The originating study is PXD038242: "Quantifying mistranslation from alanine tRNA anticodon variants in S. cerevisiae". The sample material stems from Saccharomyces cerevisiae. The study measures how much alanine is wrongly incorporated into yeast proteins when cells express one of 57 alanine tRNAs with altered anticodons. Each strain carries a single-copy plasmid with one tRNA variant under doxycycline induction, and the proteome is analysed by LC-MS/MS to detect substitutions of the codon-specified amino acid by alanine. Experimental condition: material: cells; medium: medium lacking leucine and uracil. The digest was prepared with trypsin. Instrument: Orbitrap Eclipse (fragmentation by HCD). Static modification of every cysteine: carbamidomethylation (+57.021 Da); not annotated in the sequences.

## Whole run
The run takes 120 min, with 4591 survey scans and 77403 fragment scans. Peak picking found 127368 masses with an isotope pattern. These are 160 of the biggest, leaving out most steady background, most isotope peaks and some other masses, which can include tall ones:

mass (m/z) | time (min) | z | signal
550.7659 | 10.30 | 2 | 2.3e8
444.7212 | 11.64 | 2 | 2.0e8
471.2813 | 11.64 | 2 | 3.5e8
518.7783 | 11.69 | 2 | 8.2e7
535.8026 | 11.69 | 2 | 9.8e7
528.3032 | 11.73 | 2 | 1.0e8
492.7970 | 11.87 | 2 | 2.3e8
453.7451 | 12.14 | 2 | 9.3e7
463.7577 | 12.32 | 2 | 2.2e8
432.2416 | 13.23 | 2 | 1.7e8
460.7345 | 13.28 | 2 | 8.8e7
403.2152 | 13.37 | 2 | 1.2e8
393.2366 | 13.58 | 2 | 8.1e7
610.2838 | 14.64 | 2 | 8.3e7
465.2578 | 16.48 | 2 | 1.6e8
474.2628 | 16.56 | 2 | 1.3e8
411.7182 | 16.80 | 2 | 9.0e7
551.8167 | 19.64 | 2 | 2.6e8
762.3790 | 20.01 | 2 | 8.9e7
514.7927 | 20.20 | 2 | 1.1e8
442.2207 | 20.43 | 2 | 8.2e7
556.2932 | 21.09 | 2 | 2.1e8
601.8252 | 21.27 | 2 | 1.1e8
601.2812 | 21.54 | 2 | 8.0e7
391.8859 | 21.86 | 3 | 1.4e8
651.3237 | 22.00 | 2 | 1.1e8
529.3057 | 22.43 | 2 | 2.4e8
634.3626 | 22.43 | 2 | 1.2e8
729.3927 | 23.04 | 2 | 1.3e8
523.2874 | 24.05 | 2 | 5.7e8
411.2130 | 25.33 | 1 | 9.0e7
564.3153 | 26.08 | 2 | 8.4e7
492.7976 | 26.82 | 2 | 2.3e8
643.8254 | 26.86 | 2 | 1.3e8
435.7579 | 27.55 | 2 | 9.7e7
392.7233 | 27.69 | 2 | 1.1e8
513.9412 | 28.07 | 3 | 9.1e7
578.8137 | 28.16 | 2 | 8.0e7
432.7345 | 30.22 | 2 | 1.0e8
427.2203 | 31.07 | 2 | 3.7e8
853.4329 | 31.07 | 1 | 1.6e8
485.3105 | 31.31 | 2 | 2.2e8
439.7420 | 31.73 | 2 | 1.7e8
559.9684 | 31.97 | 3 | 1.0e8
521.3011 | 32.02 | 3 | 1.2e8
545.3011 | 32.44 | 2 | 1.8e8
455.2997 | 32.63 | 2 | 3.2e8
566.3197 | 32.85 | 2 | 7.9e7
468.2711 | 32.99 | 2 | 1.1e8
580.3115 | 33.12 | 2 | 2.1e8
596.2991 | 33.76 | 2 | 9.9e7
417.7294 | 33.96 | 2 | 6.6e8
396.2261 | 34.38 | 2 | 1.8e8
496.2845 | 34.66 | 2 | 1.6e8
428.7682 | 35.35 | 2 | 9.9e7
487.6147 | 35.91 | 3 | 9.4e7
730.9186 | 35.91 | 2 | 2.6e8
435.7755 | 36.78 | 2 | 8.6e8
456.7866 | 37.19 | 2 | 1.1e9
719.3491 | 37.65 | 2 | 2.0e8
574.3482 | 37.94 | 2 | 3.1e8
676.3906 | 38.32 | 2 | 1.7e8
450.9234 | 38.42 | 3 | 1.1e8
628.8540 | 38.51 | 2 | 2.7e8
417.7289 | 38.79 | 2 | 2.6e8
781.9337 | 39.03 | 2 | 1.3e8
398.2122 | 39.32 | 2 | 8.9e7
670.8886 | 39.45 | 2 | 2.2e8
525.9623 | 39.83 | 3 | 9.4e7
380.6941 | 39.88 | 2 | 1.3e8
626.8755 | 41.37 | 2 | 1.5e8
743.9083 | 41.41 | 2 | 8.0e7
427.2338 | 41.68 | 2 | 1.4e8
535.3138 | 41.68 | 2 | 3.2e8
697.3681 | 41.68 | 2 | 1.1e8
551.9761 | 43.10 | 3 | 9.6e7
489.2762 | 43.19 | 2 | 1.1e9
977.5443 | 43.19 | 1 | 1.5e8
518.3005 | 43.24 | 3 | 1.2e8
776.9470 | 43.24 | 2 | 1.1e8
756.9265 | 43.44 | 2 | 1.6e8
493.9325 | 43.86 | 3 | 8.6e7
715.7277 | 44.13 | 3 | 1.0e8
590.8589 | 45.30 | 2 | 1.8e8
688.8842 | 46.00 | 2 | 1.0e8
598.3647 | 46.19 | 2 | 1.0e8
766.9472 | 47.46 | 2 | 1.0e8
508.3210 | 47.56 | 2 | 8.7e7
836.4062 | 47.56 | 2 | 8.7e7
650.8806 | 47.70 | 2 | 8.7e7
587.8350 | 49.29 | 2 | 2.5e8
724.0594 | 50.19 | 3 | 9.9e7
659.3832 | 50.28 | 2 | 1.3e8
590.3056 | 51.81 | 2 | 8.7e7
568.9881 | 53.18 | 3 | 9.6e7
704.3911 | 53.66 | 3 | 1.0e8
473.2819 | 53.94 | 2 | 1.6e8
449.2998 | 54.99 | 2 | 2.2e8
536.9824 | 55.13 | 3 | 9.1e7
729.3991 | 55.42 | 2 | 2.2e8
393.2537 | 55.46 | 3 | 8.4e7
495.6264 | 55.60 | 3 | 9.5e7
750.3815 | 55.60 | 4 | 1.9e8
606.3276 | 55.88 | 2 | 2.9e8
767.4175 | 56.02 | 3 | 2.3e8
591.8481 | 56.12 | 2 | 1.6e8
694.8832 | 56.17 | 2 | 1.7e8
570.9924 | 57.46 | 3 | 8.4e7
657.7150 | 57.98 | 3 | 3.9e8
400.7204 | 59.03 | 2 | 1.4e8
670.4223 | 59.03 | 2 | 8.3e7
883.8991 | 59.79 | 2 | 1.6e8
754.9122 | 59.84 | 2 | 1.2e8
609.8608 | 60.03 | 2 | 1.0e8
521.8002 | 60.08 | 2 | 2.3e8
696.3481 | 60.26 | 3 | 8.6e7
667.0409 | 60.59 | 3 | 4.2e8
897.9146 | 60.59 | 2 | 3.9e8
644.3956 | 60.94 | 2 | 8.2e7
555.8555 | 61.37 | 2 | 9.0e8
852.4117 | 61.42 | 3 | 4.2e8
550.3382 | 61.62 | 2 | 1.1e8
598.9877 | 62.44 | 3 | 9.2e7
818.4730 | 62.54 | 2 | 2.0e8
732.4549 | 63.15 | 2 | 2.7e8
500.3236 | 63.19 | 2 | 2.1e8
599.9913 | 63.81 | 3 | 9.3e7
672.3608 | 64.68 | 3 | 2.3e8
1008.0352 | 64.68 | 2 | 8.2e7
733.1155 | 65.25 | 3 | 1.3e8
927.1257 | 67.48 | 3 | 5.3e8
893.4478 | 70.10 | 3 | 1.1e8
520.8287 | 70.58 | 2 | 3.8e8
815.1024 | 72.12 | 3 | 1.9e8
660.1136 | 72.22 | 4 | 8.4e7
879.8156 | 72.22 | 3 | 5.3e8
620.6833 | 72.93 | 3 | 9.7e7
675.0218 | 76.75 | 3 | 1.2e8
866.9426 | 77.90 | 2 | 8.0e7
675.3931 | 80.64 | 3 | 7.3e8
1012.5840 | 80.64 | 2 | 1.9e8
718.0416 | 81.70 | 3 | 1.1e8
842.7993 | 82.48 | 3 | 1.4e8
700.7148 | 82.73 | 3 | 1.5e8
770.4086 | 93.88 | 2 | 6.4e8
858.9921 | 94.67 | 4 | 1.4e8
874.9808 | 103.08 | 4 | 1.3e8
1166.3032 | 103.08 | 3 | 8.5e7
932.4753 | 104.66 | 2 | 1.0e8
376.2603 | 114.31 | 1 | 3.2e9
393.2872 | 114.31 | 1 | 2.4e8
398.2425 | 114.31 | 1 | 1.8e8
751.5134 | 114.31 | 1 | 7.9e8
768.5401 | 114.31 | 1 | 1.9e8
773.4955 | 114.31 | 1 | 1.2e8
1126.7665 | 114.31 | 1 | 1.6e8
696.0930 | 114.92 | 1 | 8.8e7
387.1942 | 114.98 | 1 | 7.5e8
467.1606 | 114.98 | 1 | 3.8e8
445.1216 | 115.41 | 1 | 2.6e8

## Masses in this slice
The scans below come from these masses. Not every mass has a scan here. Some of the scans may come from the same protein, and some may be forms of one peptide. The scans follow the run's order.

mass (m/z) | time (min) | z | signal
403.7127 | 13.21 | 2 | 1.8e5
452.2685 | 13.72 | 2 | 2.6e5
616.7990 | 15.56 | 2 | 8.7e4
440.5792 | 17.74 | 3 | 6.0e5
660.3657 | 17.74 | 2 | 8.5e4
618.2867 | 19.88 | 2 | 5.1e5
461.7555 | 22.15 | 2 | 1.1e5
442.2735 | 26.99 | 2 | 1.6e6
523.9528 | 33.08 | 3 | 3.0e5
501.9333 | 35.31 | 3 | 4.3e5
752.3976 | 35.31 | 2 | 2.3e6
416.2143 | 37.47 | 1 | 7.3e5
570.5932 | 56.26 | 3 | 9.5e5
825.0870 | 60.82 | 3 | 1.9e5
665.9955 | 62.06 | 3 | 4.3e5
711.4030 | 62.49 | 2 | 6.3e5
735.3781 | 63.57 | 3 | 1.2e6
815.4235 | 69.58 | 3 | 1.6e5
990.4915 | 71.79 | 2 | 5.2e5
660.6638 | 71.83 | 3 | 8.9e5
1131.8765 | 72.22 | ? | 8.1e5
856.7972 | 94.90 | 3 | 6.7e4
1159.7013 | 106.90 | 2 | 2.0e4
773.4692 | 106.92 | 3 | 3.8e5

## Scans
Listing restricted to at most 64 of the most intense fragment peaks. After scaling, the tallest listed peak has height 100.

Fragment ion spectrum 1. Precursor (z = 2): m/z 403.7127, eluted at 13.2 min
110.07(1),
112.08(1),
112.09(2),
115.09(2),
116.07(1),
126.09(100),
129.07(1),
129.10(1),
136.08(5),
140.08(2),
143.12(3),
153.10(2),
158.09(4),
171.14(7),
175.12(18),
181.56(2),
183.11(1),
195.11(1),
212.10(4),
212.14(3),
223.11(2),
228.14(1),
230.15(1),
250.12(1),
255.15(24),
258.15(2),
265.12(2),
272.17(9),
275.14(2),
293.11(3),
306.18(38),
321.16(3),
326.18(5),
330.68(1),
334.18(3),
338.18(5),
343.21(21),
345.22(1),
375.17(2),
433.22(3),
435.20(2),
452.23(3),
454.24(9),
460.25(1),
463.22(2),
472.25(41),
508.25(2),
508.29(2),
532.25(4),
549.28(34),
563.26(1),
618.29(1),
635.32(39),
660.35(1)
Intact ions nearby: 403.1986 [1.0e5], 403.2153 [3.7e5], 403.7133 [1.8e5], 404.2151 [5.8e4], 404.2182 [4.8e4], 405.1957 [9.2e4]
What it could be: no peptide assigned

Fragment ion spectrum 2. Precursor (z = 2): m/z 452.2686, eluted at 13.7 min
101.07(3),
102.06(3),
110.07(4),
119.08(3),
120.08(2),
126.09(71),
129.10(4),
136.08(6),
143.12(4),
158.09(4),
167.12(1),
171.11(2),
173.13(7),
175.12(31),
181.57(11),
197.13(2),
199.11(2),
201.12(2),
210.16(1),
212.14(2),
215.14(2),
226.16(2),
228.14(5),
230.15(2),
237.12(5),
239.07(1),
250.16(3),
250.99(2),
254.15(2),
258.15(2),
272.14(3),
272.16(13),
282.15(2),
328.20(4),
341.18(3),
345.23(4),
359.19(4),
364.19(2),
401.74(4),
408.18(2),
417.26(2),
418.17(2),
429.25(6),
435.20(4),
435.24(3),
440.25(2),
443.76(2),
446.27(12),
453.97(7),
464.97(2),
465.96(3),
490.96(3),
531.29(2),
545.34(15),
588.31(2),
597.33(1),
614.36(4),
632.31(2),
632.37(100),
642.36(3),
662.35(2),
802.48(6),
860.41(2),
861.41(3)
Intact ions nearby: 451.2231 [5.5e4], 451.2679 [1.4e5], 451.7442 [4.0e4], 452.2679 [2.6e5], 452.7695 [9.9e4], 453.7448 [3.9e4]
What it could be:
- TK[Acetyl]SVTK[Acetyl]R (90%)
Source protein: Large ribosomal subunit protein uL22m (MRPL22, P53881)
Annotated peaks: 632.37 is y5, 126.09 is imm. K(ac)-NH3, 175.12 is y1, 545.34 is y4, 272.16 is b2, 446.27 is y3, 173.13 is VT-CO internal, 802.48 is y6, 429.25 is y3-NH3, 158.09 is y1-NH3, 345.23 is y2, 359.19 is b3, 143.12 is imm. K(ac), 328.20 is y2-NH3, 401.74 is y6++, 614.36 is y5-H2O, 341.18 is b3-H2O, 258.15 is K[Acetyl]S internal, 254.15 is b2-H2O, 440.25 is b4-H2O, 230.15 is K[Acetyl]S-CO internal, 201.12 is VT internal

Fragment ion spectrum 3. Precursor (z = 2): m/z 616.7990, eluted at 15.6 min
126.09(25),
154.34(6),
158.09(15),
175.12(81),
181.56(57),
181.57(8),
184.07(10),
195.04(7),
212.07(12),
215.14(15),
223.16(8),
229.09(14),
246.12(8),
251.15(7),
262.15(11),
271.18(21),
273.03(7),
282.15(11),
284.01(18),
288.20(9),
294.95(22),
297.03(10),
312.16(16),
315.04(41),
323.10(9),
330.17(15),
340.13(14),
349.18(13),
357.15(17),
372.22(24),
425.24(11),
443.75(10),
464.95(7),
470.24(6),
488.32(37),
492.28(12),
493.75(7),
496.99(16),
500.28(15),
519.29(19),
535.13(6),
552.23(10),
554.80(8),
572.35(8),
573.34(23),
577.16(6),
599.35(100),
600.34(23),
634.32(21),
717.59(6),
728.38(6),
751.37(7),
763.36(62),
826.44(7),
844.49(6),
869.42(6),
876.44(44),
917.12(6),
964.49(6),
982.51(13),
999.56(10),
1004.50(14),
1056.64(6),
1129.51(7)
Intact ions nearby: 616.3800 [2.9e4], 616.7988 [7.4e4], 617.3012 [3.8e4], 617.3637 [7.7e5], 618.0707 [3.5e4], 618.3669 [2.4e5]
What it could be:
- NNQLEDK[Acetyl]SSR (99%)
Source protein: Enhancer of polycomb-like protein 1 (EPL1, P43572)
Annotated peaks: 175.12 is y1, 763.36 is y6, 876.44 is y7, 126.09 is imm. K(ac)-NH3, 634.32 is y5, 519.29 is y4, 357.15 is b3, 158.09 is y1-NH3, 229.09 is b2, 1004.50 is y8, 340.13 is b3-NH3, 349.18 is y3, 212.07 is b2-NH3, 262.15 is y2, 493.75 is y8-H2O++, 470.24 is b4

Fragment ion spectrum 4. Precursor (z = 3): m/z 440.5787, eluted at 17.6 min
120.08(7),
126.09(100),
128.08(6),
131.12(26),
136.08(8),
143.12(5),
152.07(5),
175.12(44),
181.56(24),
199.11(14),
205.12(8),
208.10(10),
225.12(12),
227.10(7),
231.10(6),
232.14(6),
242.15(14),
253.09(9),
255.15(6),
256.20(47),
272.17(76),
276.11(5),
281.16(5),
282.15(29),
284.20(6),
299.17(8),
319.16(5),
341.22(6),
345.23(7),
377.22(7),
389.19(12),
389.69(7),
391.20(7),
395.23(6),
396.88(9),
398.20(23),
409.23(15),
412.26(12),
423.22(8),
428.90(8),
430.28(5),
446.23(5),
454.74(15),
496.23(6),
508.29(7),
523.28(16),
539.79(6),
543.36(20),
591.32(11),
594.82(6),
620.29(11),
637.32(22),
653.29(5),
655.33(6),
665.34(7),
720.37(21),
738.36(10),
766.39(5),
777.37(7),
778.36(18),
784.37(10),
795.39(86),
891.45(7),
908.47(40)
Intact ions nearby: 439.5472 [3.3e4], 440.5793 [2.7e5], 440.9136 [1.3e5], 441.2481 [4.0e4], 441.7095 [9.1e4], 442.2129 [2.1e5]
What it could be:
- LQK[Acetyl]LGTNNHPR (99%)
Source protein: Homoaconitase, mitochondrial (LYS4, P49367)
Annotated peaks: 126.09 is imm. K(ac)-NH3, 795.39 is y7, 272.17 is y2, 256.20 is K[Acetyl]L-CO internal, 175.12 is y1, 908.47 is y8, 398.20 is y7++, 637.32 is y5, 778.36 is y7-NH3, 523.28 is y4, 409.23 is y3, 454.74 is y8++, 242.15 is b2, 412.26 is b3, 389.19 is y7-H2O++, 225.12 is b2-NH3, 620.29 is y5-NH3, 738.36 is y6, 205.12 is y3++, 299.17 is QK[Acetyl] internal, 891.45 is y8-NH3, 777.37 is y7-H2O, 389.69 is y7-NH3++, 594.82 is y10-H2O++, 284.20 is K[Acetyl]L internal, 395.23 is b3-NH3, 255.15 is y2-NH3, 341.22 is K[Acetyl]LG internal, 539.79 is y9++, 143.12 is imm. K(ac), 319.16 is y5++

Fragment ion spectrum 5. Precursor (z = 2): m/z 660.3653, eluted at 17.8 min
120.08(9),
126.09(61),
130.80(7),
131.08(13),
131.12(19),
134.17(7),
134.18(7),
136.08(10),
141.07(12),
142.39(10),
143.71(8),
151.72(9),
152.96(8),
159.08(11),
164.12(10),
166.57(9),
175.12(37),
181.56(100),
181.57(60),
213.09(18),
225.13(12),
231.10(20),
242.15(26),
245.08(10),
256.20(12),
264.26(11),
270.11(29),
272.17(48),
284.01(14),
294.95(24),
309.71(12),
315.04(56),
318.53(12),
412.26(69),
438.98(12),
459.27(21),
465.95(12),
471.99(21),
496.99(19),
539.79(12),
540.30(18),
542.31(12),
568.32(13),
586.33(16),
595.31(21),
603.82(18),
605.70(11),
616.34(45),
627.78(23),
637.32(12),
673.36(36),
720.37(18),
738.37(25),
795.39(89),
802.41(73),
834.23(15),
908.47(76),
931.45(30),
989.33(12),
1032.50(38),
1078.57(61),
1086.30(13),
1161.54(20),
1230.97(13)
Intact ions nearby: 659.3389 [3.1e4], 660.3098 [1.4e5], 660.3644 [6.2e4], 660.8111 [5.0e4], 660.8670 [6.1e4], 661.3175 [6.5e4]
The same neutral mass as scan 4, at another charge and at about the same time. The peaks in common include that scan's b3, y1, y2, y5, y6, y7, y8 and y9++.
What it could be:
- LQK[Acetyl]LGTNNHPR (99%)
Source protein: Homoaconitase, mitochondrial (LYS4, P49367)
Annotated peaks: 795.39 is y7, 908.47 is y8, 412.26 is b3, 1078.57 is y9, 126.09 is imm. K(ac)-NH3, 272.17 is y2, 175.12 is y1, 242.15 is b2, 738.37 is y6, 595.31 is y10-NH3++, 603.82 is y10++, 637.32 is y5, 539.79 is y9++, 225.13 is b2-NH3

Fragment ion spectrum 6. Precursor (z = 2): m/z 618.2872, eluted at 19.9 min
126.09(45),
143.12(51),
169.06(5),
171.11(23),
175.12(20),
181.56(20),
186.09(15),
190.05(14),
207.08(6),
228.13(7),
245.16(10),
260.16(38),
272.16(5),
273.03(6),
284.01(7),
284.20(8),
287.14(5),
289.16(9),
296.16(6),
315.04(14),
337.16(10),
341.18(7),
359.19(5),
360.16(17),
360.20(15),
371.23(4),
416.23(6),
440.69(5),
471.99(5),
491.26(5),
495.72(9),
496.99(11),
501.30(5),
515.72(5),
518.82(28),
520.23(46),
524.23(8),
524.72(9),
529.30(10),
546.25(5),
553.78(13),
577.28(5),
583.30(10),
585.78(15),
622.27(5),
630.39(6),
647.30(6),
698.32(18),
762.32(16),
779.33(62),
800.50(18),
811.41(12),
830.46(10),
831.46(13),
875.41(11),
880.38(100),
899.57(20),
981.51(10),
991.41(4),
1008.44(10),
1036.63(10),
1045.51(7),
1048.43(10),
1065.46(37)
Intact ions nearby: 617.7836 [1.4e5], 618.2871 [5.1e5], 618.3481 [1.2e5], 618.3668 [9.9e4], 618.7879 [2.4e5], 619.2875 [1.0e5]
What it could be:
- GLGQTCVCANR (99%)
Source protein: Succinate-semialdehyde dehydrogenase [NADP(+)] (UGA2, P38067)
Annotated peaks: 880.38 is y7, 779.33 is y6, 143.12 is a2, 520.23 is y4, 1065.46 is y9, 171.11 is b2, 175.12 is y1, 186.09 is GQ internal, 360.20 is y3, 1048.43 is y9-NH3, 1008.44 is y8, 524.72 is y9-NH3++, 289.16 is y2, 495.72 is y8-H2O++, 524.23 is y9-H2O++, 228.13 is b3, 287.14 is GQT internal, 440.69 is y7++, 991.41 is y8-NH3

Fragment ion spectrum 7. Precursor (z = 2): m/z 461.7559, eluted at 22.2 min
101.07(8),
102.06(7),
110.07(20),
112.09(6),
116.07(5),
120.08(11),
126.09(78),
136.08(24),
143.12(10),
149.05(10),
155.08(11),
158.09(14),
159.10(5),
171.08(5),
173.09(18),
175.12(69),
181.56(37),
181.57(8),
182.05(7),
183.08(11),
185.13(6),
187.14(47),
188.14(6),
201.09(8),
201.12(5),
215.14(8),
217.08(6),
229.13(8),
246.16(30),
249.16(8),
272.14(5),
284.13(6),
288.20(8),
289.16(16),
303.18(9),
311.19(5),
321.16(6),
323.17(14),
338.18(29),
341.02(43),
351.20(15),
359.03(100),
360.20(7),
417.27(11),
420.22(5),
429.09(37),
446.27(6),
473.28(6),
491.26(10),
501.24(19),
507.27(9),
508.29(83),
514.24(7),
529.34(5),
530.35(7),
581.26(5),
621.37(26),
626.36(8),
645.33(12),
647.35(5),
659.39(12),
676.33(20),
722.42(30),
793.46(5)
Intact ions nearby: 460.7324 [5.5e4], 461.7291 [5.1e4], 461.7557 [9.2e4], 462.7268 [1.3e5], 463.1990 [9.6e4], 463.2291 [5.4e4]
What it could be:
- EATIK[Acetyl]YR (99%)
Source protein: Enhancer of polycomb-like protein 1 (EPL1, P43572)
Annotated peaks: 508.29 is y3, 126.09 is imm. K(ac)-NH3, 175.12 is y1, 722.42 is y5, 338.18 is y2, 621.37 is y4, 136.08 is imm. Y, 173.09 is a2, 158.09 is y1-NH3, 183.08 is b2-H2O, 143.12 is imm. K(ac), 491.26 is y3-NH3, 201.09 is b2, 102.06 is a1, 321.16 is y2-NH3, 112.09 is imm. R-NH3, 284.13 is b3-H2O, 793.46 is y6, 311.19 is y4++

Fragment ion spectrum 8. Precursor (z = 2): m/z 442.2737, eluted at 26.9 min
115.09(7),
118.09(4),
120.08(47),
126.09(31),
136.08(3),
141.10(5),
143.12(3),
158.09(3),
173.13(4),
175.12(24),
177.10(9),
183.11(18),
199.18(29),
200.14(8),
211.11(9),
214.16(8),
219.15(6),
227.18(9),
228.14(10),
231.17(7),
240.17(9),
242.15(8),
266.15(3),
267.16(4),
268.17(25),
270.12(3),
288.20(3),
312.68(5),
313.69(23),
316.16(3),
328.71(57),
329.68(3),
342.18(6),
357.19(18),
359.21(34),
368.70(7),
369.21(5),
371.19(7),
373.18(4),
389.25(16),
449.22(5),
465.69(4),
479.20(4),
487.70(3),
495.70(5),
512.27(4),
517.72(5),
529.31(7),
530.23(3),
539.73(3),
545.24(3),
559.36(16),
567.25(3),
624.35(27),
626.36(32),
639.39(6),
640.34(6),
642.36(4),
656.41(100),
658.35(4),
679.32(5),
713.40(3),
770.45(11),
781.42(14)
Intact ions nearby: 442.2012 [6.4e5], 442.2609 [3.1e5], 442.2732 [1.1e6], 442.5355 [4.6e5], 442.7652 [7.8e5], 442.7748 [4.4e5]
What it could be:
- INPK[Acetyl]TIR (99%)
Source protein: Homoaconitase, mitochondrial (LYS4, P49367)
Annotated peaks: 656.41 is y5, 328.71 is y5++, 126.09 is imm. K(ac)-NH3, 175.12 is y1, 559.36 is y4, 389.25 is y3, 770.45 is y6, 228.14 is b2, 211.11 is b2-NH3, 200.14 is a2, 639.39 is y5-NH3, 369.21 is PK[Acetyl]T internal, 158.09 is y1-NH3, 288.20 is y2, 143.12 is imm. K(ac)

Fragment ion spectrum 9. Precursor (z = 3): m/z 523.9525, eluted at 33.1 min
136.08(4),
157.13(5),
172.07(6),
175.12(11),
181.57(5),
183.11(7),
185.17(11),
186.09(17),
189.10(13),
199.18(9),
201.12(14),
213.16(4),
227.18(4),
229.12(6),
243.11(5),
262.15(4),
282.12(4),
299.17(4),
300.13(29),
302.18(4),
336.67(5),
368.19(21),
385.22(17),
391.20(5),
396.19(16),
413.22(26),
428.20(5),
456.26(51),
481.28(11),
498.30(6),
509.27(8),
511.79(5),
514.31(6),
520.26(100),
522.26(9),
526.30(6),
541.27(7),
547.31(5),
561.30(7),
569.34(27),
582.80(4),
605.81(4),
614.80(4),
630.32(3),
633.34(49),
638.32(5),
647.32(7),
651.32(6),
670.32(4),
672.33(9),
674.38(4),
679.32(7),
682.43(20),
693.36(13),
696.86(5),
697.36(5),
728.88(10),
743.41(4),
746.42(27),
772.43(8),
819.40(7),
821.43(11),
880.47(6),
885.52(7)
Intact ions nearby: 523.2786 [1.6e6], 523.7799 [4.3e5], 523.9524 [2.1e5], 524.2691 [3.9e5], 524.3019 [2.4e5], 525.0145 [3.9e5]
What it could be:
- LAYEAHLK[Acetyl]EQK[Acetyl]R (85%)
Source protein: Large ribosomal subunit protein uL22m (MRPL22, P53881)
Annotated peaks: 456.26 is y3-NH3, 693.36 is y10++, 175.12 is y1, 728.88 is y11++, 772.43 is y5, 885.52 is y6, 547.31 is y8++, 511.79 is y7++, 157.13 is a2, 136.08 is imm. Y

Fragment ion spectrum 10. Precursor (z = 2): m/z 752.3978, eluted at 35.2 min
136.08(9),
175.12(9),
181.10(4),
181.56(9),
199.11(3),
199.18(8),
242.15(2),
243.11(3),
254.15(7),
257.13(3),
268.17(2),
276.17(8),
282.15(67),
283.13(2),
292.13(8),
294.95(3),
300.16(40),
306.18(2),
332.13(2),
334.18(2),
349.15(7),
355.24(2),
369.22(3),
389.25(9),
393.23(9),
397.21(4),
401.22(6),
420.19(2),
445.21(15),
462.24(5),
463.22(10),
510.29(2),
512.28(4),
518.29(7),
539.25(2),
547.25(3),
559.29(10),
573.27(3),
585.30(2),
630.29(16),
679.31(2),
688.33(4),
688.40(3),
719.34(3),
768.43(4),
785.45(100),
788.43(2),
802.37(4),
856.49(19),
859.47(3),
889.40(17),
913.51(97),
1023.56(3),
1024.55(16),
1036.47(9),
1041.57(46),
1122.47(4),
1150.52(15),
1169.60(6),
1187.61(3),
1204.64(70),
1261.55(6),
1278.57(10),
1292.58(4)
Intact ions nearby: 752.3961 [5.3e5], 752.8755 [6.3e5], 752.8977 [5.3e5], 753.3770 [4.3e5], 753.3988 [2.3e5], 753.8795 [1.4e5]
What it could be:
- EK[Acetyl]YQGAPK[Acetyl]ELTR (90%)
Source protein: Homoaconitase, mitochondrial (LYS4, P49367)
Annotated peaks: 785.45 is y6, 913.51 is y8, 1204.64 is y10, 282.15 is b2-H2O, 1041.57 is y9, 300.16 is b2, 856.49 is y7, 630.29 is b5-H2O, 1024.55 is y9-NH3, 445.21 is b3-H2O, 463.22 is b3, 393.23 is y6++, 136.08 is imm. Y, 175.12 is y1, 389.25 is y3, 276.17 is y2, 292.13 is YQ internal, 518.29 is y4, 349.15 is YQG internal, 462.24 is K[Acetyl]YQ internal, 512.28 is y9-H2O++, 397.21 is PK[Acetyl]E internal, 768.43 is y6-NH3, 1187.61 is y10-NH3, 257.13 is QGA internal, 573.27 is b4-H2O, 1023.56 is y9-H2O, 719.34 is b6, 688.40 is y5, 334.18 is K[Acetyl]Y internal, 420.19 is YQGA internal, 306.18 is K[Acetyl]Y-CO internal, 510.29 is PK[Acetyl]EL internal, 283.13 is b2-NH3, 268.17 is PK[Acetyl] internal

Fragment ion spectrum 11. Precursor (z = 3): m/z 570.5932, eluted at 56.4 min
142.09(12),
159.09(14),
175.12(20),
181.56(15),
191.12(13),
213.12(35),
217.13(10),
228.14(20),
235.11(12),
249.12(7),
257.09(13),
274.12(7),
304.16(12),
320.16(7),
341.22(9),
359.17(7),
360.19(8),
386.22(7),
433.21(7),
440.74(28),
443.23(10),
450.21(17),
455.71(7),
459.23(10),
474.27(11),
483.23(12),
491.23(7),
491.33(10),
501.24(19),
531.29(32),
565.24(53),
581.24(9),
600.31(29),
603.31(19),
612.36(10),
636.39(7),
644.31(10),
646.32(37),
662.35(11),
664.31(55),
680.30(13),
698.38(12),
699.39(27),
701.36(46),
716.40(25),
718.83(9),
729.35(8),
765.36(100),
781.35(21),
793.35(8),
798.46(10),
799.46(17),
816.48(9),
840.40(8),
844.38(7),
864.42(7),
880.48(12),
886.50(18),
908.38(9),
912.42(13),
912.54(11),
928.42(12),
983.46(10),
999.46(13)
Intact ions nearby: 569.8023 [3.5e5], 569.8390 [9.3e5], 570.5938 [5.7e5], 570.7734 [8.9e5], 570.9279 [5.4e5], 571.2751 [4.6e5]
What it could be: unidentified

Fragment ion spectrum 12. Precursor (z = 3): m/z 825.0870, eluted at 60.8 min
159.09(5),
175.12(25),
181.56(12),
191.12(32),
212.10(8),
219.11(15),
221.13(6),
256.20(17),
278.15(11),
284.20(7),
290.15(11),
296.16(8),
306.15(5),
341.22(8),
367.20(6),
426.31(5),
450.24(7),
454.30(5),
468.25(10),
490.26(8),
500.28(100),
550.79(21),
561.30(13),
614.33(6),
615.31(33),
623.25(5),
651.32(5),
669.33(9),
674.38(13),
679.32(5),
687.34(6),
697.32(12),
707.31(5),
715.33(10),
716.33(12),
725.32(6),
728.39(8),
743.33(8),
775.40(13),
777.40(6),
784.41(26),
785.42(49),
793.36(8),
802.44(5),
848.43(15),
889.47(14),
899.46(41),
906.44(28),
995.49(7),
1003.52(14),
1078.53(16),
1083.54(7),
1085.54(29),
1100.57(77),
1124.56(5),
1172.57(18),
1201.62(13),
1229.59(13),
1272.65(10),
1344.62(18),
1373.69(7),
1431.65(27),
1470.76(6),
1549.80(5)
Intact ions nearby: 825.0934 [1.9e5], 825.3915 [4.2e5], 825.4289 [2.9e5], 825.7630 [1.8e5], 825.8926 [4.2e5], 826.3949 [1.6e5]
What it could be:
- K[Acetyl]IGICYEPPTATPNSQLATVDR (98%)
Source protein: Tubulin alpha-1 chain (TUB1, P09733)
Annotated peaks: 1100.57 is y10, 785.42 is y7-NH3, 906.44 is b7, 784.41 is y15++, 175.12 is y1, 550.79 is y10++, 256.20 is a2, 889.47 is y8, 1003.52 is y9, 775.40 is y15-H2O++, 561.30 is y5, 674.38 is y6, 290.15 is y2, 278.15 is PPT-H2O internal, 468.25 is PPTAT internal, 296.16 is PPT internal, 490.26 is y4, 341.22 is b3, 212.10 is PN internal, 284.20 is b2, 1083.54 is y10-NH3, 1373.69 is b12, 777.40 is b6, 687.34 is b12++, 614.33 is b5, 367.20 is PPTA internal, 802.44 is y7, 1549.80 is y15-H2O, 426.31 is a4, 454.30 is b4

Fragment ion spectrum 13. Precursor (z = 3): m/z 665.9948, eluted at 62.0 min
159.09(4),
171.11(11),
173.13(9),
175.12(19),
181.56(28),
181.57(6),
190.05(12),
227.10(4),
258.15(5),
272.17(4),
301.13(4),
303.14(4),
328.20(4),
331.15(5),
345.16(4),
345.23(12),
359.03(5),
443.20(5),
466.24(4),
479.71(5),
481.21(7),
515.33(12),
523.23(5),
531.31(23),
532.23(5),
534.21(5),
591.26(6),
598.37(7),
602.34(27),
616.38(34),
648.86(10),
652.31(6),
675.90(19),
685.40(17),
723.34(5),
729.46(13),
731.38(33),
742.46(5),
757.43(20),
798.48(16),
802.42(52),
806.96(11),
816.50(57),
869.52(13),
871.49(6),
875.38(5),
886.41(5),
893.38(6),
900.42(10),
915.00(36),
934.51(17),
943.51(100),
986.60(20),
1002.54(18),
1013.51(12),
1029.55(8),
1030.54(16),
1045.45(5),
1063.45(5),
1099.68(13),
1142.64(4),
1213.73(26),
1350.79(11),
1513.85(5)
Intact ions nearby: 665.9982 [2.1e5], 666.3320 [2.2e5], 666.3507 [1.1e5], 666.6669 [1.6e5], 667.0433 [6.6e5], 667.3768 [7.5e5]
What it could be:
- AVCM[Oxidation]LSNTTSIAEAWK[Acetyl]R (99%)
Source protein: Tubulin alpha-1 chain (TUB1, P09733)
Annotated peaks: 802.42 is y6, 731.38 is y5, 602.34 is y4, 531.31 is y3, 175.12 is y1, 1002.54 is y8, 345.23 is y2, 171.11 is b2, 591.26 is b5, 893.38 is b8, 1063.45 is b10-H2O, 875.38 is b8-H2O, 331.15 is b3, 328.20 is y2-NH3, 159.09 is imm. W

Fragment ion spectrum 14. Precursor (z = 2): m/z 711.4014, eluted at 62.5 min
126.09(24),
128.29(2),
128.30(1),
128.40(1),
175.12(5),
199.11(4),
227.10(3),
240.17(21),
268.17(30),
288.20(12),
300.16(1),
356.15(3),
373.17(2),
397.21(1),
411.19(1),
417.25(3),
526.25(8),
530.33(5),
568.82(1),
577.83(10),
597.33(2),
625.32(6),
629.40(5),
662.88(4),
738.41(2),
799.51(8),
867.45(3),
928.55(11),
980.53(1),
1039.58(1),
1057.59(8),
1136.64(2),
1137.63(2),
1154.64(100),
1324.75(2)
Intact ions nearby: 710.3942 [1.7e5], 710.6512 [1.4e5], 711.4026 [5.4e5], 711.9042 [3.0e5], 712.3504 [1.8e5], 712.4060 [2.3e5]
What it could be:
- APVWQLGDK[Acetyl]PIR (15%)
- APWVQLGDK[Acetyl]PIR (10%)
The order of two neighbouring residues is in doubt.
Annotated peaks for the leading candidate: 1154.64 is y9, 268.17 is b3, 126.09 is imm. K(ac)-NH3, 240.17 is a3, 288.20 is y2, 577.83 is y9++, 175.12 is y1, 867.45 is b8, 1137.63 is y9-NH3, 1136.64 is y9-H2O, 568.82 is y9-H2O++

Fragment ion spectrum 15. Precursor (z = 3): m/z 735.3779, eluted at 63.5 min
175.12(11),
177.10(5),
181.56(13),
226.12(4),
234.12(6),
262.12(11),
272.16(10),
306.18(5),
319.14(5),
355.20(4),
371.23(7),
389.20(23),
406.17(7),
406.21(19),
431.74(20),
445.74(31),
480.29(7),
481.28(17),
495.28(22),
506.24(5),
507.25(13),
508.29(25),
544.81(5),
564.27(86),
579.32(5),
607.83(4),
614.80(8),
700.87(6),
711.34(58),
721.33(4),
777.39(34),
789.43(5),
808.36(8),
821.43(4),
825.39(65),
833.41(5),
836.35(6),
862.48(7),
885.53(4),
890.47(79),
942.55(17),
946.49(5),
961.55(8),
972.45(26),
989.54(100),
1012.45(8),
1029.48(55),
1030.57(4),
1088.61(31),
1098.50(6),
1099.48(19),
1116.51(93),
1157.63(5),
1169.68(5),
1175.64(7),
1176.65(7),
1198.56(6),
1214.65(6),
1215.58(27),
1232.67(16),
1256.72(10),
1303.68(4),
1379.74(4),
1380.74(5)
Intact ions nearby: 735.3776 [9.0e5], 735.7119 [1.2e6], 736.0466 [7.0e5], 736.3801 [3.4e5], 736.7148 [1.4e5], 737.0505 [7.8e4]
What it could be:
- TK[Acetyl]VHPGDIVVSGFNFGTGSSR (99%)
Source protein: Homoaconitase, mitochondrial (LYS4, P49367)
Annotated peaks: 989.54 is b9, 1116.51 is y11, 564.27 is y6, 890.47 is b8, 825.39 is y8, 711.34 is y7, 1029.48 is y10, 777.39 is b7, 1088.61 is b10, 445.74 is b8++, 1215.58 is y12, 972.45 is y9, 508.29 is b4, 389.20 is b7++, 495.28 is b9++, 406.21 is y4, 1099.48 is y11-NH3, 1232.67 is b12, 507.25 is y5, 262.12 is FN internal, 175.12 is y1, 272.16 is b2, 1012.45 is y10-NH3, 961.55 is a9, 808.36 is y8-NH3, 480.29 is a4, 1176.65 is b11 M+1, 1175.64 is b11, 406.17 is SGFN internal, 371.23 is b3, 862.48 is a8, 1198.56 is y12-NH3, 234.12 is FN-CO internal, 1214.65 is b12-H2O, 1098.50 is y11-H2O, 319.14 is GFN internal, 544.81 is b10++, 1380.74 is b13 M+1, 579.32 is b11-H2O++, 506.24 is y10-H2O++, 1157.63 is b11-H2O, 1379.74 is b13, 607.83 is b12-H2O++

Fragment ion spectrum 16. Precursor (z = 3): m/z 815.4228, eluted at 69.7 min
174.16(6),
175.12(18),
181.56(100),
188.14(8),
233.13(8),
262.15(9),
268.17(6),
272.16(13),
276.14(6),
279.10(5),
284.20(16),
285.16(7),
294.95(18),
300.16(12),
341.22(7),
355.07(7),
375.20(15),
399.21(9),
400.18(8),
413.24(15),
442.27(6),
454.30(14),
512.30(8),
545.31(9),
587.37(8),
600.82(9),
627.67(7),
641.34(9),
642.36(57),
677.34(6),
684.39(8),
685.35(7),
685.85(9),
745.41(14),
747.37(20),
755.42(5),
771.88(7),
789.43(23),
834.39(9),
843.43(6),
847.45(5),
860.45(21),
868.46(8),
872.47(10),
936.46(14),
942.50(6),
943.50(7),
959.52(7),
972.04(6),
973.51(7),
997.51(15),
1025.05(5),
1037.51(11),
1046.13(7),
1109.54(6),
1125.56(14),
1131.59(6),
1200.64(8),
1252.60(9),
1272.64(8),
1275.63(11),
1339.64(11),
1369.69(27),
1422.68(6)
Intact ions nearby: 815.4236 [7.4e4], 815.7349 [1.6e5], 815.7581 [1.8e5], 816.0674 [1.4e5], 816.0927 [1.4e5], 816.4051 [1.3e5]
What it could be:
- IK[Acetyl]K[Acetyl]TELYDPFQENLEIHSR (85%)
Source protein: Enhancer of polycomb-like protein 1 (EPL1, P43572)
Annotated peaks: 1369.69 is y11, 175.12 is y1, 284.20 is b2, 997.51 is y8, 1125.56 is y9, 936.46 is y15-H2O++, 454.30 is b3, 685.85 is y11++ M+1, 399.21 is y3, 262.15 is y2, 641.34 is y5, 684.39 is b5, 1272.64 is y10, 512.30 is y4, 868.46 is y7, 685.35 is y11++, 442.27 is K[Acetyl]K[Acetyl]T internal

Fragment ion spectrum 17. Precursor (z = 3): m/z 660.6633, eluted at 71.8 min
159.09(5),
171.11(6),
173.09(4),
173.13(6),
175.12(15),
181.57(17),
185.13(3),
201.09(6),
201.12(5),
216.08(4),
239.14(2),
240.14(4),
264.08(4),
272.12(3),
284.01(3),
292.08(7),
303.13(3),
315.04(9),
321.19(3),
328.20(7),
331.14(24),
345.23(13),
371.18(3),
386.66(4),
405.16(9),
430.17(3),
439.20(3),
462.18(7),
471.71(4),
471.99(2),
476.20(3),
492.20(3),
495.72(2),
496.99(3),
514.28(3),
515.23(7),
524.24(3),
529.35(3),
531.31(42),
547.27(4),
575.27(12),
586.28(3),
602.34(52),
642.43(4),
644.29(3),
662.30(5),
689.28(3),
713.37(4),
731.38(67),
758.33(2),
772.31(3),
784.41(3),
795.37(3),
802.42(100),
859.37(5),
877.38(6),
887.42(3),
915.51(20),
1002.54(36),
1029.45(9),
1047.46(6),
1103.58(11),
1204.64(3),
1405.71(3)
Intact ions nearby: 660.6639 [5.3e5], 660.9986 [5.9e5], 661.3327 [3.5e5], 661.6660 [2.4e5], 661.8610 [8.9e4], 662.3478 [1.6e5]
Relative to scan 13, the neutral mass is about 15.99 Da lighter. Shared peaks include scan 13's b3, y1, y2, y3, y4, y5, y6 and y8. Moved by the same mass: that scan's b5 to 575.27.
What it could be:
- AVCMLSNTTSIAEAWK[Acetyl]R (99%)
Source protein: Tubulin alpha-1 chain (TUB1, P09733)
Annotated peaks: 802.42 is y6, 731.38 is y5, 602.34 is y4, 531.31 is y3, 1002.54 is y8, 331.14 is b3, 915.51 is y7, 175.12 is y1, 345.23 is y2, 575.27 is b5, 1103.58 is y9, 405.16 is CML internal, 292.08 is CM internal, 328.20 is y2-NH3, 462.18 is b4, 173.13 is LS-CO internal, 171.11 is b2, 201.09 is AE internal, 1047.46 is b10-H2O, 159.09 is imm. W, 201.12 is LS internal, 662.30 is b6, 264.08 is CM-CO internal, 173.09 is AE-CO internal, 713.37 is y5-H2O, 547.27 is a5, 1405.71 is y12, 644.29 is b6-H2O, 784.41 is y6-H2O, 492.20 is CMLS internal, 1204.64 is y10, 185.13 is IA internal, 514.28 is y3-NH3, 272.12 is AEA internal, 303.13 is SNT internal, 758.33 is b7-H2O

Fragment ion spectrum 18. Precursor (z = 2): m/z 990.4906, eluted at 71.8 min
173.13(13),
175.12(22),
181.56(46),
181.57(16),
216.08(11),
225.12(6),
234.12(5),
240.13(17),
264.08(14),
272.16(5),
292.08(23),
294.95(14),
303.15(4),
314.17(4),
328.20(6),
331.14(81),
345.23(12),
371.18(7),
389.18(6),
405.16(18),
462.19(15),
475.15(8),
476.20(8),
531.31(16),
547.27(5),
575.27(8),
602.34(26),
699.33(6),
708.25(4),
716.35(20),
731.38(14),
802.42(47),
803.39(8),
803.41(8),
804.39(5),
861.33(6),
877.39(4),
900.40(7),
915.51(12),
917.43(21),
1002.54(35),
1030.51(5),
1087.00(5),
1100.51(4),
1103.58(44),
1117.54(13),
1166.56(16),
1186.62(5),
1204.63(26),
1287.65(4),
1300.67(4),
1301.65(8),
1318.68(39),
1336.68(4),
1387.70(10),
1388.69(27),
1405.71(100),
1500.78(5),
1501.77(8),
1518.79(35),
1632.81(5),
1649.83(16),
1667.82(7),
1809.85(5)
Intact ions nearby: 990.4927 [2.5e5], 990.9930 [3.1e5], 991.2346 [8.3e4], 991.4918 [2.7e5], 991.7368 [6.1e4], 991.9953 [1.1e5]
The same neutral mass as scan 17, in a different charge state and at about the same time. Shared peaks include that scan's y4, y5, y6, y7, y8, y9, y10 and y12.
What it could be:
- AVCMLSNTTSIAEAWK[Acetyl]R (99%)
Source protein: Tubulin alpha-1 chain (TUB1, P09733)
Annotated peaks: 1405.71 is y12, 331.14 is b3, 802.42 is y6, 1103.58 is y9, 1318.68 is y11, 1518.79 is y13, 1002.54 is y8, 1388.69 is y12-NH3, 602.34 is y4, 1204.63 is y10, 292.08 is CM internal, 175.12 is y1, 405.16 is CML internal, 531.31 is y3, 1649.83 is y14, 462.19 is b4, 264.08 is CM-CO internal, 731.38 is y5, 345.23 is y2, 915.51 is y7, 1387.70 is y12-H2O, 1301.65 is y11-NH3, 1501.77 is y13-NH3, 575.27 is b5, 328.20 is y2-NH3, 272.16 is SIA internal, 547.27 is a5, 1500.78 is y13-H2O, 1809.85 is y15, 1632.81 is y14-NH3, 1186.62 is y10-H2O, 303.15 is a3, 1300.67 is y11-H2O, 877.39 is b8, 314.17 is IAE internal

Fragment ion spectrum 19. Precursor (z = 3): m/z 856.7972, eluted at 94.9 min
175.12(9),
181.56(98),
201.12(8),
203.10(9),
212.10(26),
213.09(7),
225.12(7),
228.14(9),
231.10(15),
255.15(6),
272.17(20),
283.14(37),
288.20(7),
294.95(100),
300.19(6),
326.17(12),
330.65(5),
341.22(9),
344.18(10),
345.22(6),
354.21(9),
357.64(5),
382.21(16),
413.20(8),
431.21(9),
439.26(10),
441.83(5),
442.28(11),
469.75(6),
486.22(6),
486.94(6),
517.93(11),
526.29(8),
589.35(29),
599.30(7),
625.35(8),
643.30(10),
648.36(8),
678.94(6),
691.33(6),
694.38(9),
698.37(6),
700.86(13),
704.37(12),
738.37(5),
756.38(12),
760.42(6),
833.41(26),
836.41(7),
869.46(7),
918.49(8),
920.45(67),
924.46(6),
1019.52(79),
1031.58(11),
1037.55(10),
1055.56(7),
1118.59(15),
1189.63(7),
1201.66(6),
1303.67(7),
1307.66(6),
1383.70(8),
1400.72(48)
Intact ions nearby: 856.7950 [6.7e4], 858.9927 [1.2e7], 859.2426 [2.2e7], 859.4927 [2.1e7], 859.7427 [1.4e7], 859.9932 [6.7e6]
What it could be:
- TELSPDIISVIPNAVVSEDFK[Acetyl]PR (99%)
Source protein: Phosphatidylinositol N-acetylglucosaminyltransferase GPI3 subunit (SPT14, P32363)
Annotated peaks: 1019.52 is y8, 920.45 is y7, 1400.72 is y12, 283.14 is PNA internal, 589.35 is y4, 212.10 is PN internal, 833.41 is y6, 272.17 is y2, 382.21 is PNAV internal, 1118.59 is y9, 231.10 is b2, 700.86 is y12++, 756.38 is b7, 704.37 is y5, 326.17 is b3-H2O, 442.28 is y3, 439.26 is PDII internal, 643.30 is b6, 344.18 is b3, 1037.55 is b10-H2O, 431.21 is b4, 175.12 is y1, 203.10 is a2, 201.12 is LS internal, 1383.70 is y12-NH3, 526.29 is PDIIS internal, 413.20 is b4-H2O, 625.35 is PDIISV internal, 869.46 is b8, 213.09 is b2-H2O, 1189.63 is y10, 1303.67 is y11, 1055.56 is b10, 255.15 is y2-NH3, 300.19 is ISV internal, 738.37 is b7-H2O

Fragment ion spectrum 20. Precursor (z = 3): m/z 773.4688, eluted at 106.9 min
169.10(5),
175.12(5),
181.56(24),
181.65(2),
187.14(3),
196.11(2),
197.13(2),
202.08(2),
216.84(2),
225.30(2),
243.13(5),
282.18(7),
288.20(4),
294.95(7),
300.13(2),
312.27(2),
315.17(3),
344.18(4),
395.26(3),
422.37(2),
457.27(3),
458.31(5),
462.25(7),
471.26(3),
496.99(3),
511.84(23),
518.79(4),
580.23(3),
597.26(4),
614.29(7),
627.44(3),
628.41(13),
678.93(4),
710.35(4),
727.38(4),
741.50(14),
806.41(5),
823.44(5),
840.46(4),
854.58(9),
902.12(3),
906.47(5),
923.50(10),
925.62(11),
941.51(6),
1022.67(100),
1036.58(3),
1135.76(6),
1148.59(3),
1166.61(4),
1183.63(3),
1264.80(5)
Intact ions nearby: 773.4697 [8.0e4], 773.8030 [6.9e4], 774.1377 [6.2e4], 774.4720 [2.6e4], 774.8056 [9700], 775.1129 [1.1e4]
What it could be:
- NSINNALLTLEIPALIK[Acetyl]K[Acetyl]LR (90%)
Source protein: Homoaconitase, mitochondrial (LYS4, P49367)
Annotated peaks: 1022.67 is y8, 511.84 is y8++, 741.50 is y5, 628.41 is y4, 925.62 is y7, 923.50 is b9-H2O, 854.58 is y6, 614.29 is b6, 282.18 is IPA internal, 941.51 is b9, 1135.76 is y9, 169.10 is PA internal, 458.31 is y3, 175.12 is y1, 243.13 is LE internal, 823.44 is b8-NH3, 1264.80 is y10, 727.38 is b7, 597.26 is b6-NH3, 840.46 is b8, 1166.61 is b11-NH3, 288.20 is y2, 344.18 is TLE internal, 710.35 is b7-NH3, 1183.63 is b11, 1036.58 is b10-H2O, 395.26 is IPAL internal, 315.17 is b3, 457.27 is LTLE internal, 300.13 is NNA internal, 202.08 is b2

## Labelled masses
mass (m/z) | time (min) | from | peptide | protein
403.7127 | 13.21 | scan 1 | unknown | -
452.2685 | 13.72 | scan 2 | TK[Acetyl]SVTK[Acetyl]R | MRPL22
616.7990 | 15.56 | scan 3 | NNQLEDK[Acetyl]SSR | EPL1
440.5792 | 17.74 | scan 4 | LQK[Acetyl]LGTNNHPR | LYS4
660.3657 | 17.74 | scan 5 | LQK[Acetyl]LGTNNHPR | LYS4
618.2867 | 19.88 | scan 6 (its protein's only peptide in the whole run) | GLGQTCVCANR | UGA2 (rests on one peptide)
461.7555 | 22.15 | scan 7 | EATIK[Acetyl]YR | EPL1
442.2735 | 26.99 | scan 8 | INPK[Acetyl]TIR | LYS4
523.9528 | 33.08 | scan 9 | LAYEAHLK[Acetyl]EQK[Acetyl]R | MRPL22
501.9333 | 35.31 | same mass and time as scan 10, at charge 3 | EK[Acetyl]YQGAPK[Acetyl]ELTR | LYS4
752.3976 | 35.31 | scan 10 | EK[Acetyl]YQGAPK[Acetyl]ELTR | LYS4
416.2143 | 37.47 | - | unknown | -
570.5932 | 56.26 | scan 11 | unknown | -
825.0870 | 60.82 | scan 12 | K[Acetyl]IGICYEPPTATPNSQLATVDR | TUB1
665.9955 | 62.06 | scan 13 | AVCM[Oxidation]LSNTTSIAEAWK[Acetyl]R | TUB1
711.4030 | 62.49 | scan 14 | APVWQLGDK[Acetyl]PIR (only a guess) | -
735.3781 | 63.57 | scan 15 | TK[Acetyl]VHPGDIVVSGFNFGTGSSR | LYS4
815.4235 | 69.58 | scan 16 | IK[Acetyl]K[Acetyl]TELYDPFQENLEIHSR | EPL1
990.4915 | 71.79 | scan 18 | AVCMLSNTTSIAEAWK[Acetyl]R | TUB1
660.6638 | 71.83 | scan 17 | AVCMLSNTTSIAEAWK[Acetyl]R | TUB1
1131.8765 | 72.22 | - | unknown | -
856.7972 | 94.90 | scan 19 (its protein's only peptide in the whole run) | TELSPDIISVIPNAVVSEDFK[Acetyl]PR | SPT14 (rests on one peptide)
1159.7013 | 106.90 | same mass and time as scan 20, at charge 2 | NSINNALLTLEIPALIK[Acetyl]K[Acetyl]LR | LYS4
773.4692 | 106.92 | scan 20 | NSINNALLTLEIPALIK[Acetyl]K[Acetyl]LR | LYS4

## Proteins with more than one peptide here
- Scans 2 and 9: 2 peptides of Large ribosomal subunit protein uL22m (MRPL22, P53881). These scans cover residues 269-275 and 277-288 of its 309 residues.
- Scans 3, 7 and 16: 3 peptides of Enhancer of polycomb-like protein 1 (EPL1, P43572). These scans cover residues 434-443, 614-632 and 755-761 of its 832 residues.
- Scans 4, 5, 8, 10, 15 and 20: 5 peptides of Homoaconitase, mitochondrial (LYS4, P49367). These scans cover residues 261-278, 559-579 and 606-637 of its 693 residues.
- Scans 12, 13, 17 and 18: 2 peptides of Tubulin alpha-1 chain (TUB1, P09733). These scans cover residues 353-391 of its 447 residues.